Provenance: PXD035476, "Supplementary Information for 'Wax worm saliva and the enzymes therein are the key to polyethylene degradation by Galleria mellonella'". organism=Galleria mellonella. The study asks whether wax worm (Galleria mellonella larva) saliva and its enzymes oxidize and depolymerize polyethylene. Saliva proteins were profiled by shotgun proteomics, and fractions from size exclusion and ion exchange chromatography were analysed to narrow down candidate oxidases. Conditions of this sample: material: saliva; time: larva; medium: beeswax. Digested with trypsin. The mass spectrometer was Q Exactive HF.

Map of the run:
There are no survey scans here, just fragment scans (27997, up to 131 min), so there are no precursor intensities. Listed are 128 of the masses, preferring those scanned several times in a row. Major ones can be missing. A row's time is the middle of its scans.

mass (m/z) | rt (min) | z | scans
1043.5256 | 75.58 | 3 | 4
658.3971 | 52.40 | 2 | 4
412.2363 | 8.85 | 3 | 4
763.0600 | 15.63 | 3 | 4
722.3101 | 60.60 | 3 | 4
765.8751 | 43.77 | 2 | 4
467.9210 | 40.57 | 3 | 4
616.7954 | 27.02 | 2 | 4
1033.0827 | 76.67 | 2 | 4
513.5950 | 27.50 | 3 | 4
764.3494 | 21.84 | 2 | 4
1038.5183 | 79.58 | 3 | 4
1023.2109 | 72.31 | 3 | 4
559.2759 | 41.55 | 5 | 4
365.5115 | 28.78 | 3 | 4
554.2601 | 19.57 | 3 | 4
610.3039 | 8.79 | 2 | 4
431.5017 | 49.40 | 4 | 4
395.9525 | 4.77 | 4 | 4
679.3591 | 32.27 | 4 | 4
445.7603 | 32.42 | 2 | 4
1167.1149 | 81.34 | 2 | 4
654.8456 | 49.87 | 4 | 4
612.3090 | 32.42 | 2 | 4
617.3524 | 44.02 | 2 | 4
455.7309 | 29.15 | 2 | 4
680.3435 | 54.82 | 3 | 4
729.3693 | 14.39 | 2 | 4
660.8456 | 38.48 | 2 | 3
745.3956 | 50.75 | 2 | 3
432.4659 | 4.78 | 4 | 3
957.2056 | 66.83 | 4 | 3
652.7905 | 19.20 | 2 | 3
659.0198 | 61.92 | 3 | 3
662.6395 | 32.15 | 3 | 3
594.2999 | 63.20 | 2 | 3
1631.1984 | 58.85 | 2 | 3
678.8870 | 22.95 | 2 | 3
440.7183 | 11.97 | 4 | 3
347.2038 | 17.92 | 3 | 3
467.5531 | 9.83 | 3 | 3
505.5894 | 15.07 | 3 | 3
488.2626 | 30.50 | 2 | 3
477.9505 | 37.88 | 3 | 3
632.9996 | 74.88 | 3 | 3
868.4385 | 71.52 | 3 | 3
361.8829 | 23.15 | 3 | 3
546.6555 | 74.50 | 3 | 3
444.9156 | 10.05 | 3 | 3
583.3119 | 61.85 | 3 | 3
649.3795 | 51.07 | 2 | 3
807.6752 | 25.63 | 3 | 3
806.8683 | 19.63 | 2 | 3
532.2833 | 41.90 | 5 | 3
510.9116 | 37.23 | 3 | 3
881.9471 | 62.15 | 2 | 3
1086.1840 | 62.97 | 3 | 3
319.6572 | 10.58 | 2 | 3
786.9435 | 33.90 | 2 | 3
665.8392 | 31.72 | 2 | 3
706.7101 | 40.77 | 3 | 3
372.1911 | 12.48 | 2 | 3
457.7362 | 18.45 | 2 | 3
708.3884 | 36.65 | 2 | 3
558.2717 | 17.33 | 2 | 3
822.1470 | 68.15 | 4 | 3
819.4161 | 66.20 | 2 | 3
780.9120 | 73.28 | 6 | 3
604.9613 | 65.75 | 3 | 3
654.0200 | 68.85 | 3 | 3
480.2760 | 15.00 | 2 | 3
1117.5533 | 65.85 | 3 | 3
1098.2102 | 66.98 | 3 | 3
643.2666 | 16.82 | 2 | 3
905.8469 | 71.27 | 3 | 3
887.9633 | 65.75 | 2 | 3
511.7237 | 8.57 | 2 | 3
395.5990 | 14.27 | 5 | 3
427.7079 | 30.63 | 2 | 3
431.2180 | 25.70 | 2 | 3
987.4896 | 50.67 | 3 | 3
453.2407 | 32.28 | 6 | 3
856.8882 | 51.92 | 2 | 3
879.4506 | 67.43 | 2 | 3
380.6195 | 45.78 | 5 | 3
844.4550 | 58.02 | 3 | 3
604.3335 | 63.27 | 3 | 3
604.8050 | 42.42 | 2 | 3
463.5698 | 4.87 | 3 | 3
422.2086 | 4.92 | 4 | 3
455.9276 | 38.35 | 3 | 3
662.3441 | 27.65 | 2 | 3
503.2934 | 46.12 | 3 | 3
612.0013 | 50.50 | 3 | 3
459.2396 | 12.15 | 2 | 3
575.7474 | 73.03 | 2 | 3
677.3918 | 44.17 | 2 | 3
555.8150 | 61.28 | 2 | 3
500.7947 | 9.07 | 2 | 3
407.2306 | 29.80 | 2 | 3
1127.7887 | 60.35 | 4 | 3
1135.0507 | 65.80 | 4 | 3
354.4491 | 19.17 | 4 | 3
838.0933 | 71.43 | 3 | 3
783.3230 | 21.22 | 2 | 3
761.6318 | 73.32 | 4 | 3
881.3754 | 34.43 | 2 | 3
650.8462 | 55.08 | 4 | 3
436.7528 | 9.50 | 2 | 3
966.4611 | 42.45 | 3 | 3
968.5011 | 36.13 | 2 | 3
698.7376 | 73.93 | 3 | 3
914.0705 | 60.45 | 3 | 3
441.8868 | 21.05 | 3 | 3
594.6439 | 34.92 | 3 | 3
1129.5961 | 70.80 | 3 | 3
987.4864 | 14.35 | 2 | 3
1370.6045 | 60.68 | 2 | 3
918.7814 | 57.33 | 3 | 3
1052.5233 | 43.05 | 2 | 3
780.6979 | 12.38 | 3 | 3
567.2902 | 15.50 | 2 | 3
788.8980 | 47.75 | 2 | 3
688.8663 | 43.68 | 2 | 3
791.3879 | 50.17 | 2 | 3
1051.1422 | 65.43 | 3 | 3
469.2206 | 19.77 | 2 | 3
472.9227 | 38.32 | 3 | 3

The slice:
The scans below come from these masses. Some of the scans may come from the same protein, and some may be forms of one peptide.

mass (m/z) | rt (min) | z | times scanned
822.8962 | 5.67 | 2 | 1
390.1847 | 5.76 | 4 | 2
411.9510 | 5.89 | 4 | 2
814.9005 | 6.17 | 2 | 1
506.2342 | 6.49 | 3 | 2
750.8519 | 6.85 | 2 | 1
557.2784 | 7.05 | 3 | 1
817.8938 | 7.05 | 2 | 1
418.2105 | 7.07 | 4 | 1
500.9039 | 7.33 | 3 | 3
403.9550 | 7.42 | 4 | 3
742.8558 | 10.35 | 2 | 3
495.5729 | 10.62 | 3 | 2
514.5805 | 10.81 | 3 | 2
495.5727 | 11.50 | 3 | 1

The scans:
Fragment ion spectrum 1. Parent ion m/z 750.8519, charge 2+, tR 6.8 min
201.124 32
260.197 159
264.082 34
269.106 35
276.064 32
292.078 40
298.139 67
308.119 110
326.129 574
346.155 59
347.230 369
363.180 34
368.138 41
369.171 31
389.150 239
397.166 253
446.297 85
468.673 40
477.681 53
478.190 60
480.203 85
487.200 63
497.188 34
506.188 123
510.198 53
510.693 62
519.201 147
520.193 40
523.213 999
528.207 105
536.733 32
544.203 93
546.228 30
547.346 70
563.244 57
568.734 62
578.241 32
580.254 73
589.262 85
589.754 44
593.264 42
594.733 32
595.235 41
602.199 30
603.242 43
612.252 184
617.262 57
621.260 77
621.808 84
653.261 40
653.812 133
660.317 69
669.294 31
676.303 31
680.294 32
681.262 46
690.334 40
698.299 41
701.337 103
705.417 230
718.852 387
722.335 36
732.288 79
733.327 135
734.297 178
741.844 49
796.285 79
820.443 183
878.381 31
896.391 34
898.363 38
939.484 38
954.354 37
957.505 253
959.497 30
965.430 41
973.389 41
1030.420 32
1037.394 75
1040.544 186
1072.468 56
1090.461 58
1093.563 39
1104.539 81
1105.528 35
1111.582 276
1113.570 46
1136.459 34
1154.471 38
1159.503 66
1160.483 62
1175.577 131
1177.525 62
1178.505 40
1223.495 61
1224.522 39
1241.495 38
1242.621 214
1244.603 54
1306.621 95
Shortlist:
1) GHMAM(ox)HDGTTVSLK - 99%
Protein: Basic juvenile hormone-suppressible protein 1 (LOC113509921, A0A6J1WF64)
Marked peaks:
int. TV 201.124
y2 260.197
int. HM 269.106
b3-18 308.119
b3 326.129
y3 347.230
a4 369.171
b4 397.166
y4 446.297
b9-18^2 468.673
b9^2 477.681
b5-64 480.203
b10-18^2 519.201
b10^2 528.207
b5 544.203
y5 547.346
b11-18^2 568.734
b12-18^2 612.252
b6-64 617.262
b12^2 621.260
y12-64^2 621.808
y12^2 653.812
b6 681.262
y7 705.417
parent-64^2 718.852
y13^2 722.335
b7-64 732.288
parent-18^2 741.844
b7 796.285
y8 820.443
y9-18 939.484
b9 954.354
y9 957.505
b10-18 1037.394
y10-64 1040.544
y10 1104.539
y11-64 1111.582
b11-18 1136.459
b11 1154.471
y11 1175.577
b12-18 1223.495
y12-64 1242.621
y12 1306.621

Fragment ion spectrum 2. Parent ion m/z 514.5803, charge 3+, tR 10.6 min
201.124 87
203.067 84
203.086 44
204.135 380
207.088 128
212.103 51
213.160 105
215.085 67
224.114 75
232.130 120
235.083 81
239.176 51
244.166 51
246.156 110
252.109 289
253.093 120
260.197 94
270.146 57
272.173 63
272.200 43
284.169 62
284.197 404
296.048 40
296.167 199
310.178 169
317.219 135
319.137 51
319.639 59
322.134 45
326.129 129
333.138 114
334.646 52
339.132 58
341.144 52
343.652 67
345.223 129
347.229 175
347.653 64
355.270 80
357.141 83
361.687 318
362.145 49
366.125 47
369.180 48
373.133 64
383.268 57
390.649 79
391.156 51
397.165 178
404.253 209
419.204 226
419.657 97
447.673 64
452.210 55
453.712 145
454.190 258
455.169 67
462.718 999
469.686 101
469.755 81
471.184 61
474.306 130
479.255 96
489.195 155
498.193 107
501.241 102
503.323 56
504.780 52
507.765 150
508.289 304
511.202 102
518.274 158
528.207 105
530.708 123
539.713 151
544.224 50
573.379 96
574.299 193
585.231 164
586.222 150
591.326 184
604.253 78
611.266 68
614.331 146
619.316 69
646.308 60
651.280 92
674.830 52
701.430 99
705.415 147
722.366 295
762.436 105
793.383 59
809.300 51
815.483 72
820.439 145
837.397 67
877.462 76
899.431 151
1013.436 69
Shortlist: not identified

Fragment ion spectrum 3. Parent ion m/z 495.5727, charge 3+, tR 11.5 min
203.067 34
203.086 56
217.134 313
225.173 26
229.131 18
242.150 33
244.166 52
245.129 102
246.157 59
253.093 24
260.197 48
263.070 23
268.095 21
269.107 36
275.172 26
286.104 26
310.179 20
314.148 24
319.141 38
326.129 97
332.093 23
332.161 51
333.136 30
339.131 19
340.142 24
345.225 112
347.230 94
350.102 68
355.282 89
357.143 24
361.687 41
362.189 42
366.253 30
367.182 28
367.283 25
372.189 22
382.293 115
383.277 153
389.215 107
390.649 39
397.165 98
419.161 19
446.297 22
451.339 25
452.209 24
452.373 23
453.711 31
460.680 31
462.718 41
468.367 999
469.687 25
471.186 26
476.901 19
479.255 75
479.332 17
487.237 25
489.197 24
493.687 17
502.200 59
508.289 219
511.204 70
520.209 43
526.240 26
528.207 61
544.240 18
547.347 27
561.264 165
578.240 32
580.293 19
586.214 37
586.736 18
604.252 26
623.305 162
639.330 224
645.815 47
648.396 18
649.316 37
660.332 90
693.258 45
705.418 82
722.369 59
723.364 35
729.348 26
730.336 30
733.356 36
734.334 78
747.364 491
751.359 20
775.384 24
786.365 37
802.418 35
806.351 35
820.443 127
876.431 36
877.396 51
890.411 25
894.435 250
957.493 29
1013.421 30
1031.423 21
Compared with scan 1, the neutral mass is about 15.99 Da lighter. Recurring here: scan 1's b4, y2, y3, y4, y5, y7, y8 and y9. Shifted by that mass, divided by the ion's charge: that scan's b5 to 528.207, b9^2 to 469.687, b10^2 to 520.209, y12^2 to 645.815.
Shortlist:
1) GHMAMHDGTTVSLK - 99%
Protein: Basic juvenile hormone-suppressible protein 1 (LOC113509921, A0A6J1WF64)
Marked peaks:
y2 260.197
b3 326.129
b6^2 333.136
y3 347.230
b7^2 390.649
b4 397.165
b8^2 419.161
y4 446.297
b9-18^2 460.680
b9^2 469.687
y9^2 479.255
b10-18^2 511.204
b10^2 520.209
b5 528.207
y5 547.347
y11^2 580.293
b12-18^2 604.252
y12^2 645.815
y6 648.396
y7 705.418
y8 820.443
y9 957.493
Apparently also in the isolation window: SDM(ox)MYVAR, 2+, precursor 494.72. Ions: b2 203.067, y2 246.157, y3 345.225, b3 350.102, y4 508.289, y5 639.330, y6 786.365

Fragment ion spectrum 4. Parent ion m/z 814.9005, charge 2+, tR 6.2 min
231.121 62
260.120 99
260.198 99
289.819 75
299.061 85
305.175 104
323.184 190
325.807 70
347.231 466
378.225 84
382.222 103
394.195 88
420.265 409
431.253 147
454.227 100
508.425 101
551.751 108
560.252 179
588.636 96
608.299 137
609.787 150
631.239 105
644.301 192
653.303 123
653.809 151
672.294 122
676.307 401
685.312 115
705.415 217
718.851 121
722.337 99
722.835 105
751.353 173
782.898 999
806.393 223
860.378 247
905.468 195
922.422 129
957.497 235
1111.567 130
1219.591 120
Relative to scan 1, the neutral mass is about 128.10 Da heavier. Shared peaks include that scan's y2, y3, y7, y9, y12^2 and y13^2. Moved by the same mass, divided by the ion's charge: that scan's b3 to 454.227 (b4 here), b5 to 672.294 (b6 here), b12^2 to 685.312 (b13^2 here).
Shortlist:
1) KGHMAM(ox)HDGTTVSLK - 95%
2) KGHM(ox)AMHDGTTVSLK - 5%
The peaks do not settle the modification site.
Protein: Basic juvenile hormone-suppressible protein 1 (LOC113509921, A0A6J1WF64)
Marked peaks, taking the likeliest candidate:
y2 260.198
b3-18 305.175
b3 323.184
y3 347.231
b4 454.227
b6-64 608.299
a6 644.301
y12^2 653.809
b6 672.294
b13-18^2 676.307
b13^2 685.312
y7 705.415
y13^2 722.337
y13^2 isotope 722.835
parent-64^2 782.898
parent-17^2 806.393
y9 957.497

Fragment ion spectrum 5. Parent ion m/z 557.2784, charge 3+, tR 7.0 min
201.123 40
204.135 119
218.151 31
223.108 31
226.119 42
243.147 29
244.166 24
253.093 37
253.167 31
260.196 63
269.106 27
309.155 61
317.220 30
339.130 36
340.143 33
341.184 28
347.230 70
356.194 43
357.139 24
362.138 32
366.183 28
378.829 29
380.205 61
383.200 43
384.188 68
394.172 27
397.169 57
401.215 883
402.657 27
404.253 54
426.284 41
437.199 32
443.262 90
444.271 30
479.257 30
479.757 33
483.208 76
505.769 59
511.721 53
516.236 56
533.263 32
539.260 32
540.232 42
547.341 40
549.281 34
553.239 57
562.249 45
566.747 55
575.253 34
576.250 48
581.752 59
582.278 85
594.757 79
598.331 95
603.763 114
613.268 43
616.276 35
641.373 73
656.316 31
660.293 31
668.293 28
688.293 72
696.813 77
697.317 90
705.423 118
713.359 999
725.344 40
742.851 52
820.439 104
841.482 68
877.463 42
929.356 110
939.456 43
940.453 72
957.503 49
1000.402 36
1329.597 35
Compared with scan 4, the neutral mass is about 41.03 Da heavier. Recurring here: scan 4's y2, y3, y7 and y9. Shifted by that mass, divided by the ion's charge: scan 4's y13^2 to 742.851 (y14^2 here).
Shortlist:
1) K(cam)GHMAMHDGTTVSLK - 55%
2) (cam)-KGHMAMHDGTTVSLK - 25%
The peaks do not settle the modification site.
Protein: Basic juvenile hormone-suppressible protein 1 (LOC113509921, A0A6J1WF64)
Marked peaks, taking the likeliest candidate:
b2-17 226.119
b2 243.147
y2 260.196
int. HMA 340.143
y3 347.230
b3 380.205
int. GHMA 397.169
y9^2 479.257
y9^2 isotope 479.757
b8^2 483.208
b9^2 511.721
y5 547.341
b10-18^2 553.239
b10^2 562.249
b5 582.278
b11-18^2 603.763
b13-18^2 696.813
b13-18^2 isotope 697.317
y7 705.423
y14^2 742.851
y8 820.439
y9 957.503

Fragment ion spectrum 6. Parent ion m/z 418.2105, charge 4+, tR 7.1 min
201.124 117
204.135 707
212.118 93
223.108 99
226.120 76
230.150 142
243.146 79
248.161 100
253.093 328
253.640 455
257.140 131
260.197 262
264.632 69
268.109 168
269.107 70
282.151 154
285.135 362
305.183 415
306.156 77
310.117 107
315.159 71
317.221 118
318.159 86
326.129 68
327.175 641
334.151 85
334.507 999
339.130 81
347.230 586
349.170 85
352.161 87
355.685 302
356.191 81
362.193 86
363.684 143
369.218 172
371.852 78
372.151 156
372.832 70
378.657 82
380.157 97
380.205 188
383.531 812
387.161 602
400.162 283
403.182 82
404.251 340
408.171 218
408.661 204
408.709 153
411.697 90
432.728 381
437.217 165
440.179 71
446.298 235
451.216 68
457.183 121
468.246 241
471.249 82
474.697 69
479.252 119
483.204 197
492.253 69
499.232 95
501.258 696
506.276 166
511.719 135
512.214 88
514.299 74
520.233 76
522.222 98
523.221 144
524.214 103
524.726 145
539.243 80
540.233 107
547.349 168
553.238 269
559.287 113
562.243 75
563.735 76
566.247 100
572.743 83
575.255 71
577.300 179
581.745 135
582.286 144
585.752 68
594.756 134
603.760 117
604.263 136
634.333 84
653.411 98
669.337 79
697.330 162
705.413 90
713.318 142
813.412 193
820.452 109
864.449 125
Shortlist:
1) K(cam)GHMAMHDGTTVSLK - 45%
2) (cam)-KGHMAMHDGTTVSLK - 20%
3) KGH(cam)MAMHDGTTVSLK - 5%
The peaks do not settle the modification site.
Protein: Basic juvenile hormone-suppressible protein 1 (LOC113509921, A0A6J1WF64), if the peptide is right
Marked peaks, taking the likeliest candidate:
b2-17 226.120
b2 243.146
y2 260.197
y3 347.230
b3-18 362.193
b3 380.205
y4 446.298
b8-17^2 474.697
y9^2 479.252
b8^2 483.204
b9^2 511.719
y5 547.349
b10-18^2 553.238
b10^2 562.243
b5 582.286
b11-18^2 603.760
b11-17^2 604.263
y7 705.413
b6 713.318
y8 820.452

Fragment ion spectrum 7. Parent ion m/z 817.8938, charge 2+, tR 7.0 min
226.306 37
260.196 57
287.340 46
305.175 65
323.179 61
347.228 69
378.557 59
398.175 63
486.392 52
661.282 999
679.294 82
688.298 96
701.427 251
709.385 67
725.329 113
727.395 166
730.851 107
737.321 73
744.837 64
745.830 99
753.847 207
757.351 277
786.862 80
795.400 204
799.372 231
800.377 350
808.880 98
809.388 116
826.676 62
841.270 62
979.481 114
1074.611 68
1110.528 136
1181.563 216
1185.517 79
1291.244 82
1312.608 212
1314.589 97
Against scan 4, the neutral mass is about 5.99 Da heavier. The peaks in common include that scan's b3, y2 and y3. Shifted by that mass, divided by the ion's charge: scan 4's b13^2 to 688.298, y13^2 to 725.329.
Shortlist:
1) KGHMAMHDGTTVSLK + a sodium ion in place of a proton (+21.982 Da) (site open) - 90%
Protein: Basic juvenile hormone-suppressible protein 1 (LOC113509921, A0A6J1WF64)
Marked peaks:
y2 260.196
b3-18 305.175
b3 323.179
y3 347.228
b13-18^2 679.294
b13^2 688.298
y13^2 725.329
b14^2 744.837
y14^2 753.847
parent-18^2 808.880
parent-17^2 809.388
y9 979.481
y10 1110.528
y11 1181.563
y12 1312.608

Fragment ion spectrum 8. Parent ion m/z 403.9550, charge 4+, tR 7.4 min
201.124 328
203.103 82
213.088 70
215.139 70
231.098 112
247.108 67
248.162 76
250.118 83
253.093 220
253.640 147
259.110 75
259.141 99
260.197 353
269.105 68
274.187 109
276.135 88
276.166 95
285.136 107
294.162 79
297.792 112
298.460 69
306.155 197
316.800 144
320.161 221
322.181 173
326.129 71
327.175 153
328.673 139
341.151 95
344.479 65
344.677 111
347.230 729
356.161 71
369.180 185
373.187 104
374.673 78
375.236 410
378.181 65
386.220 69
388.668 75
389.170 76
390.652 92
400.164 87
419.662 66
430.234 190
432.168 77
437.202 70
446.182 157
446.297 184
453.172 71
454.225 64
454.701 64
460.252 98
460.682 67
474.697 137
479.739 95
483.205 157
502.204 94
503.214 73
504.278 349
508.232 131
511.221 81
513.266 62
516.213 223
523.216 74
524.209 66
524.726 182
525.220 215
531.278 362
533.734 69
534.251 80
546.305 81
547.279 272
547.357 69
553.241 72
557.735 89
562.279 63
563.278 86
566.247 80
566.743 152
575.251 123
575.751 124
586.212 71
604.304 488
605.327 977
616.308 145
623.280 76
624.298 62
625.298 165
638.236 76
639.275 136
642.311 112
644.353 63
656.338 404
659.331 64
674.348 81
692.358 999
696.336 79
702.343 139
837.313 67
Against scan 4, this peptide measures about 16.00 Da lighter. The peaks in common include scan 4's b4, y2 and y3.
Shortlist:
1) KGHMAMHDGTTVSLK - 99%
Protein: Basic juvenile hormone-suppressible protein 1 (LOC113509921, A0A6J1WF64)
Marked peaks:
y4-17^2 215.139
y2 260.197
b3-17 306.155
int. GHM 326.129
y3 347.230
b10^3 356.161
b7-17^2 388.668
b7-17^2 isotope 389.170
b4-17 437.202
b8-17^2 446.182
y4 446.297
b4 454.225
b8^2 454.701
b9-17^2 474.697
b9^2 483.205
b5-17 508.232
b10-18^2 524.726
b10-17^2 525.220
b10^2 533.734
b11-18^2 575.251
b11-17^2 575.751
b6-17 639.275
Apparently also in the isolation window: LSTEVTR, 2+, precursor 403.23. Ions: b2 201.124, y2 276.166, y3 375.236, y4 504.278, y5 605.327, y6 692.358

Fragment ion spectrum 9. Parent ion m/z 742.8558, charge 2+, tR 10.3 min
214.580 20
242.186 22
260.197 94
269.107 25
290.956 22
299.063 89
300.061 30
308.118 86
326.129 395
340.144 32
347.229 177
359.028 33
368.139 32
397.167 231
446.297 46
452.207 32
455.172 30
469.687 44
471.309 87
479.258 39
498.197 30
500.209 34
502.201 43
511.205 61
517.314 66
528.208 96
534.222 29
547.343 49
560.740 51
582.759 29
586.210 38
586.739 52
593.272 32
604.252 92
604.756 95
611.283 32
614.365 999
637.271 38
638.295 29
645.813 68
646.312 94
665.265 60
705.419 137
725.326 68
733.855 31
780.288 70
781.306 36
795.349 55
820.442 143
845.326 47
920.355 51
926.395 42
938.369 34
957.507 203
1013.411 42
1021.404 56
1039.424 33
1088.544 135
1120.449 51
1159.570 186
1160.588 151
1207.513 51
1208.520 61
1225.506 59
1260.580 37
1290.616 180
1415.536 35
The same neutral mass as scan 3, in a different charge state. Recurring here: that scan's y3, y4, y5, y7, y8, y9, y9^2 and y12^2.
Shortlist:
1) GHMAMHDGTTVSLK - 99%
Protein: Basic juvenile hormone-suppressible protein 1 (LOC113509921, A0A6J1WF64)
Marked peaks:
y2-18 242.186
y2 260.197
int. HM 269.107
b3-18 308.118
b3 326.129
int. HMA 340.144
y3 347.229
b4 397.167
y4 446.297
int. AMHD 455.172
b9^2 469.687
y9^2 479.258
a5 500.209
b10-18^2 511.205
b5 528.208
y5 547.343
b11-18^2 560.740
b12-18^2 604.252
b12-18^2 isotope 604.756
a6 637.271
y12^2 645.813
y12^2 isotope 646.312
b6 665.265
y7 705.419
parent-18^2 733.855
b7 780.288
y8 820.442
b9-18 920.355
b9 938.369
y9 957.507
b10-18 1021.404
b10 1039.424
y10 1088.544
b11-18 1120.449
y11 1159.570
b12-18 1207.513
b12-18 isotope 1208.520
b12 1225.506
y12 1290.616

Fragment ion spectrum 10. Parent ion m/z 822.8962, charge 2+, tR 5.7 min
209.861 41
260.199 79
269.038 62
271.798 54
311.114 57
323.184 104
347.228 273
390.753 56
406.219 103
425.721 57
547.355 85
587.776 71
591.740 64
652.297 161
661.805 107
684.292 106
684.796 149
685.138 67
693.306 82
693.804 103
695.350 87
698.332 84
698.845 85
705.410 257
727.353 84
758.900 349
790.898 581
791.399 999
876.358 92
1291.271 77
Compared with scan 4, this peptide measures about 15.99 Da heavier. The peaks in common include scan 4's b3, y2, y3 and y7. Moved by the same mass, divided by the ion's charge: scan 4's b13^2 to 693.306, y12^2 to 661.805.
Shortlist:
1) KGHM(ox)AM(ox)HDGTTVSLK - 90%
Protein: Basic juvenile hormone-suppressible protein 1 (LOC113509921, A0A6J1WF64)
Marked peaks:
y2 260.199
b3 323.184
y3 347.228
b4-64 406.219
y5 547.355
b11-17^2 591.740
y12^2 661.805
b13-18^2 684.292
b13-17^2 684.796
b13^2 693.306
b13^2 isotope 693.804
y7 705.410
parent-64^2 790.898
parent-64^2 isotope 791.399

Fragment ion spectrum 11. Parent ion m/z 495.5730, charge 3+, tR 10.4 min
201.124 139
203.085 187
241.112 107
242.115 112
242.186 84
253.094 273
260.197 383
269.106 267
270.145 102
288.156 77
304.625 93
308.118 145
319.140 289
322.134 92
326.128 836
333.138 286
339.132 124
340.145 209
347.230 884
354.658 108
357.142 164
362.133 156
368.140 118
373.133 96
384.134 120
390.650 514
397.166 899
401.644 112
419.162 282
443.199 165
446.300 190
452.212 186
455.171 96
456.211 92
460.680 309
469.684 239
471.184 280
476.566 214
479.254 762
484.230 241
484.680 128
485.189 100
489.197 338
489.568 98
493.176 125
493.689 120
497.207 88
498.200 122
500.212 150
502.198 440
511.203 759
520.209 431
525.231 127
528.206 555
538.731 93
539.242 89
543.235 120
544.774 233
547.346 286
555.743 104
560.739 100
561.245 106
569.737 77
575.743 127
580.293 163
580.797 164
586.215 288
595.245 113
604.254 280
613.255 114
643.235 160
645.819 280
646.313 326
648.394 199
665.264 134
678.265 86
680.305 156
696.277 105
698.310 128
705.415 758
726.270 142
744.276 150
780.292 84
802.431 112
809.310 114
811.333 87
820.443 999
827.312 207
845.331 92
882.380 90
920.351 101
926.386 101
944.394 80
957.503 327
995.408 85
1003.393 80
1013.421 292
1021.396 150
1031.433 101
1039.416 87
Same neutral mass as scan 9, at another charge and at about the same time. Shared peaks include scan 9's y3, y4, y5, y7, y8, y9, y9^2 and y12^2.
Shortlist:
1) GHMAMHDGTTVSLK - 99%
Protein: Basic juvenile hormone-suppressible protein 1 (LOC113509921, A0A6J1WF64)
Marked peaks:
int. TV 201.124
int. MA 203.085
int. HM-28 241.112
y2-18 242.186
int. HD 253.094
y2 260.197
int. HM 269.106
int. TVS-18 270.145
int. TVS 288.156
b3-18 308.118
b3 326.128
b6^2 333.138
int. HMA 340.145
y3 347.230
int. MHD 384.134
b7^2 390.650
b4 397.166
b8^2 419.162
y4 446.300
int. AMHD 455.171
b9-18^2 460.680
b9^2 469.684
int. HMAM 471.184
y13^3 476.566
y9^2 479.254
parent-18^3 489.568
a5 500.212
b10-18^2 511.203
b10^2 520.209
b5 528.206
y10^2 544.774
y5 547.346
b11-18^2 560.739
b11-18^2 isotope 561.245
y11^2 580.293
y11^2 isotope 580.797
b12-18^2 604.254
b12^2 613.255
y12^2 645.819
y6 648.394
b6 665.264
y7 705.415
b7 780.292
y8-18 802.431
y8 820.443
b9-18 920.351
y9 957.503
b10-18 1021.396
b10 1039.416

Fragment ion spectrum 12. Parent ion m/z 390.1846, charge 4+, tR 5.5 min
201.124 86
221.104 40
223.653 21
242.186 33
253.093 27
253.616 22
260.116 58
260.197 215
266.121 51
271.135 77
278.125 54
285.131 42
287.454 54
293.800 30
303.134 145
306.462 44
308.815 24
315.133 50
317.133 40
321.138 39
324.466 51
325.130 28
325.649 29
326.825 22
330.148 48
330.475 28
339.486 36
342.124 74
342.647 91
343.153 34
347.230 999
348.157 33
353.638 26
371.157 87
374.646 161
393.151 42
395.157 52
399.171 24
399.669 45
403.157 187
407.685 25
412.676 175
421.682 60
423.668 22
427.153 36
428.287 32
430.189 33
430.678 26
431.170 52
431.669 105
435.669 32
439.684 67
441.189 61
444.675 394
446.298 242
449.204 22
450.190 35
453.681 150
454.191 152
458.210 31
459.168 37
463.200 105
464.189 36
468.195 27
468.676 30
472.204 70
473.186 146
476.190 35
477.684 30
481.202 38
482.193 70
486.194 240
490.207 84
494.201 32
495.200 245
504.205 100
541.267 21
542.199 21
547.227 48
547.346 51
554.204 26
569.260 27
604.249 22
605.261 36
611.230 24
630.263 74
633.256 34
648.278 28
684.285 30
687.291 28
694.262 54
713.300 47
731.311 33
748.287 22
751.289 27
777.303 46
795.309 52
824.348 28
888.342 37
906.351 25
Shortlist:
1) (cam)-GHMAM(ox)HDGTTVSLK - 25%
Protein: Basic juvenile hormone-suppressible protein 1 (LOC113509921, A0A6J1WF64), if the peptide is right
Marked peaks:
y4^2 223.653
y2-18 242.186
y2 260.197
y3 347.230
y4-18 428.287
y4 446.298
b4 454.191
y5 547.346

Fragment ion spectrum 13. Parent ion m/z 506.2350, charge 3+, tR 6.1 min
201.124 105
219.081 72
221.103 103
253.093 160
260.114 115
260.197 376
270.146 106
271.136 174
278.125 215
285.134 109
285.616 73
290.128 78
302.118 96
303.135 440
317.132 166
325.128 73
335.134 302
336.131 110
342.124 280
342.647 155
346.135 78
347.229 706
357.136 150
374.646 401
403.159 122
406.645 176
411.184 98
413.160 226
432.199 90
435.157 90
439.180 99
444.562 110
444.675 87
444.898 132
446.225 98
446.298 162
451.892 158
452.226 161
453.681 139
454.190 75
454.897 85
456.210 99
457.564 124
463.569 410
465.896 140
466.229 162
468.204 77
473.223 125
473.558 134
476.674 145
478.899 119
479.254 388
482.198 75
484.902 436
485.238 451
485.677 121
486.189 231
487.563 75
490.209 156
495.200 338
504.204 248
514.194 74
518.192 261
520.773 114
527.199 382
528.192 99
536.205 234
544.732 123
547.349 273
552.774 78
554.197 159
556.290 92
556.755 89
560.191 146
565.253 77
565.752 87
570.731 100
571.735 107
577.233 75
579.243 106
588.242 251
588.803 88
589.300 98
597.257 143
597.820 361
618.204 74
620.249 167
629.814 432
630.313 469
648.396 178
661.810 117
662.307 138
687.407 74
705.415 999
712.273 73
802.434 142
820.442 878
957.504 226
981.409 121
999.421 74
Compared with scan 1, the neutral mass is about 15.99 Da heavier. Shared peaks include scan 1's y2, y3, y4, y5, y7, y8 and y9. Shifted by that mass, divided by the ion's charge: that scan's b3 to 342.124, b4 to 413.160, b5 to 560.191, b9^2 to 485.677, b10^2 to 536.205.
Shortlist:
1) GHM(ox)AM(ox)HDGTTVSLK - 99%
Protein: Basic juvenile hormone-suppressible protein 1 (LOC113509921, A0A6J1WF64)
Marked peaks:
y2 260.197
b3-64 278.125
b3 342.124
y3 347.229
b7^2 406.645
b4 413.160
b8^2 435.157
y4 446.298
b9-18^2 476.674
y9^2 479.254
parent-64^3 484.902
parent-64^3 isotope 485.238
b9^2 485.677
y10-64^2 520.773
b10-18^2 527.199
b10^2 536.205
y5 547.349
y10^2 552.774
b5 560.191
b12-18^2 620.249
y6 648.396
y12^2 661.810
y12^2 isotope 662.307
y7-18 687.407
y7 705.415
y8-18 802.434
y8 820.442
y9 957.504

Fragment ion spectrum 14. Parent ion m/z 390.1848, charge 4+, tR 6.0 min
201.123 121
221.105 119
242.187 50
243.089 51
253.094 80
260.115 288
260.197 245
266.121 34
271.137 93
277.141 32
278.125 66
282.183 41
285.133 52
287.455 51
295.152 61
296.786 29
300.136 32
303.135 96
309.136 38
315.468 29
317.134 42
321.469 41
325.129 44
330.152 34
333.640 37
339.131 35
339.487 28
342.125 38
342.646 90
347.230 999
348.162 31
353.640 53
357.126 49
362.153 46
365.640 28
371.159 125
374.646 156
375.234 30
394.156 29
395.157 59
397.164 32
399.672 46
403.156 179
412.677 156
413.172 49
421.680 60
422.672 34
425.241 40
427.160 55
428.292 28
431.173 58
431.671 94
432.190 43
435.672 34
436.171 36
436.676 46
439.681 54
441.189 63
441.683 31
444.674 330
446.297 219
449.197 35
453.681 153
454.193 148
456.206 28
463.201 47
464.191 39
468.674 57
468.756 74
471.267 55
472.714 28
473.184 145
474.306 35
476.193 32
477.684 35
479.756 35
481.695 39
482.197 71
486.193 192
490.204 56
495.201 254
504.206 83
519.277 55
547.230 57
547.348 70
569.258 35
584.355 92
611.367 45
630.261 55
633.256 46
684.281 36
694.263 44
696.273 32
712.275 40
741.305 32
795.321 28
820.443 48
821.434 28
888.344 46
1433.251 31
Shortlist:
1) (cam)-GHMAM(ox)HDGTTVSLK - 40%
2) GHMAM(ox)H(cam)DGTTVSLK - 10%
3) (cam)-GHM(ox)AMHDGTTVSLK - 10%
4) GH(cam)MAM(ox)HDGTTVSLK - 5%
The peaks do not settle the modification site.
Protein: Basic juvenile hormone-suppressible protein 1 (LOC113509921, A0A6J1WF64), if the peptide is right
Marked peaks, taking the likeliest candidate:
y2-18 242.187
y2 260.197
y3 347.230
b7^2 427.160
y4-18 428.292
b4-18 436.171
y4 446.297
b4 454.193
y5 547.348
y8 820.443

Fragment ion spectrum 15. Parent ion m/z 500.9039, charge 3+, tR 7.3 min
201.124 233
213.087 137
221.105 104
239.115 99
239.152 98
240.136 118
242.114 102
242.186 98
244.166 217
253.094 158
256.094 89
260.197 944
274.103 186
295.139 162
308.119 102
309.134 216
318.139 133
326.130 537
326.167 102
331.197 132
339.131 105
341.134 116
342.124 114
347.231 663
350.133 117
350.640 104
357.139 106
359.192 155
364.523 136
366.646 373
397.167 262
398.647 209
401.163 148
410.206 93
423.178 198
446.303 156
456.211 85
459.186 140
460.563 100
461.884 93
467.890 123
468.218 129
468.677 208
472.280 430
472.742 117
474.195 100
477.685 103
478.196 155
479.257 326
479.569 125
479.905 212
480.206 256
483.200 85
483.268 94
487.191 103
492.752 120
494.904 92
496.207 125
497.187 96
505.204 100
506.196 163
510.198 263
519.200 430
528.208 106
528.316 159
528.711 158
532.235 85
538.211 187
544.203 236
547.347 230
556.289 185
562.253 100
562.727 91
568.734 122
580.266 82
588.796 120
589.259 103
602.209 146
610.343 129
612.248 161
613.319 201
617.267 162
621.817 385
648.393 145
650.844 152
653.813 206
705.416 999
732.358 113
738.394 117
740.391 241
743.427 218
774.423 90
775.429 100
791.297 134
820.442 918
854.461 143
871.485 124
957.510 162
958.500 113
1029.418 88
The same neutral mass as scan 1, in a different charge state and at about the same time. Shared peaks include that scan's y2, y3, y4, y5, y7, y8, y9 and y12^2.
Shortlist:
1) GHMAM(ox)HDGTTVSLK - 95%
Protein: Basic juvenile hormone-suppressible protein 1 (LOC113509921, A0A6J1WF64)
Marked peaks:
y2-18 242.186
int. DGT-18 256.094
y2 260.197
int. DGT 274.103
b3-18 308.119
b3 326.130
b6^2 341.134
y3 347.231
int. GTTV 359.192
b4 397.167
b7^2 398.647
y4 446.303
b9-18^2 468.677
b9^2 477.685
y9^2 479.257
parent-64^3 479.569
parent-64^3 isotope 479.905
b5-64 480.206
parent-18^3 494.904
b10-18^2 519.200
b10^2 528.208
b5 544.203
y5 547.347
b11-18^2 568.734
b12-18^2 612.248
b6-64 617.267
y12-64^2 621.817
y6 648.393
y12^2 653.813
y7 705.416
y8 820.442
y9 957.510

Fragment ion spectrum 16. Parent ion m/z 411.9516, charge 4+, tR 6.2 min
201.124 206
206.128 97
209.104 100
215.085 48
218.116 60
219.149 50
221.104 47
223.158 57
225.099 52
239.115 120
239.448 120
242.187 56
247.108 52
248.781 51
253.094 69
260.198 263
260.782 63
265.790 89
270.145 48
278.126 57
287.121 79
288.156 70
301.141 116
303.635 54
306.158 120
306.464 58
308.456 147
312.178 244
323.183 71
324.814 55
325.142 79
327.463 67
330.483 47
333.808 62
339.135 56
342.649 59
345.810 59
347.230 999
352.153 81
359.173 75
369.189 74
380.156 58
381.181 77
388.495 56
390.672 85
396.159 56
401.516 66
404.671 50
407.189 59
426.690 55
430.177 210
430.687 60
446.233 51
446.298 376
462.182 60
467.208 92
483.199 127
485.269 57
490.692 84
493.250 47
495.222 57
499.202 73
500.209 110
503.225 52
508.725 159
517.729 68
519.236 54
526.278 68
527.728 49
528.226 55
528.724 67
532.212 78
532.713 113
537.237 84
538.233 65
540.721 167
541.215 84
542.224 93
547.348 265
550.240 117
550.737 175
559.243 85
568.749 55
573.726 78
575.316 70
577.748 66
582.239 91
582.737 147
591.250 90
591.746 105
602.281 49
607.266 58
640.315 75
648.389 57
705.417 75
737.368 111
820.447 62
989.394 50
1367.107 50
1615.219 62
Same neutral mass as scan 10, at another charge. Recurring here: scan 10's b3, y2, y3, y5 and y7.
Shortlist:
1) KGHM(ox)AM(ox)HDGTTVSLK - 98%
Protein: Basic juvenile hormone-suppressible protein 1 (LOC113509921, A0A6J1WF64)
Marked peaks:
y2-18 242.187
y2 260.198
int. TVS-18 270.145
int. TVS 288.156
b3-17 306.158
b3 323.183
y3 347.230
b7-17^2 404.671
y4 446.298
b8-17^2 462.182
b9-17^2 490.692
b9^2 499.202
b10-18^2 540.721
b10-17^2 541.215
y5 547.348
b11-18^2 591.250
b11-17^2 591.746
y6 648.389
y7 705.417
y8 820.447

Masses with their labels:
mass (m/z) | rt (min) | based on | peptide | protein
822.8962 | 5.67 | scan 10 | KGHM(ox)AM(ox)HDGTTVSLK | Basic juvenile hormone-suppressible protein 1 (A0A6J1WF64)
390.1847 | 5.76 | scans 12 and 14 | (cam)-GHMAM(ox)HDGTTVSLK (only a guess) | Basic juvenile hormone-suppressible protein 1 (A0A6J1WF64), if the peptide is right
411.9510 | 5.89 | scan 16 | KGHM(ox)AM(ox)HDGTTVSLK | Basic juvenile hormone-suppressible protein 1 (A0A6J1WF64)
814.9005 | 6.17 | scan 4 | KGHMAM(ox)HDGTTVSLK (site uncertain) | Basic juvenile hormone-suppressible protein 1 (A0A6J1WF64)
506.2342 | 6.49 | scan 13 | GHM(ox)AM(ox)HDGTTVSLK | Basic juvenile hormone-suppressible protein 1 (A0A6J1WF64)
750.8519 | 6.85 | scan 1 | GHMAM(ox)HDGTTVSLK | Basic juvenile hormone-suppressible protein 1 (A0A6J1WF64)
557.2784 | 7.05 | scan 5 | K(cam)GHMAMHDGTTVSLK (site uncertain) | Basic juvenile hormone-suppressible protein 1 (A0A6J1WF64)
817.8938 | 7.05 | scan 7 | KGHMAMHDGTTVSLK plus a sodium ion in place of a proton (+21.982 Da), site not determined | Basic juvenile hormone-suppressible protein 1 (A0A6J1WF64)
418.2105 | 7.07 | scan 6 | K(cam)GHMAMHDGTTVSLK (only a guess) | Basic juvenile hormone-suppressible protein 1 (A0A6J1WF64), if the peptide is right
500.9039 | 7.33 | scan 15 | GHMAM(ox)HDGTTVSLK | Basic juvenile hormone-suppressible protein 1 (A0A6J1WF64)
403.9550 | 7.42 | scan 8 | KGHMAMHDGTTVSLK | Basic juvenile hormone-suppressible protein 1 (A0A6J1WF64)
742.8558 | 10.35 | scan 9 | GHMAMHDGTTVSLK | Basic juvenile hormone-suppressible protein 1 (A0A6J1WF64)
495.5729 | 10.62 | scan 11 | GHMAMHDGTTVSLK | Basic juvenile hormone-suppressible protein 1 (A0A6J1WF64)
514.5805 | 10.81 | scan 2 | unknown | -
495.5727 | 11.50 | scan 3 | GHMAMHDGTTVSLK | Basic juvenile hormone-suppressible protein 1 (A0A6J1WF64)

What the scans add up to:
- Scans 1, 3, 4, 5, 7, 8, 9, 10, 11, 13, 15 and 16: 2 peptides of Basic juvenile hormone-suppressible protein 1 (LOC113509921, A0A6J1WF64). These scans cover residues 354-368 of its 752 residues. Scans 6, 12 and 14 may belong here too.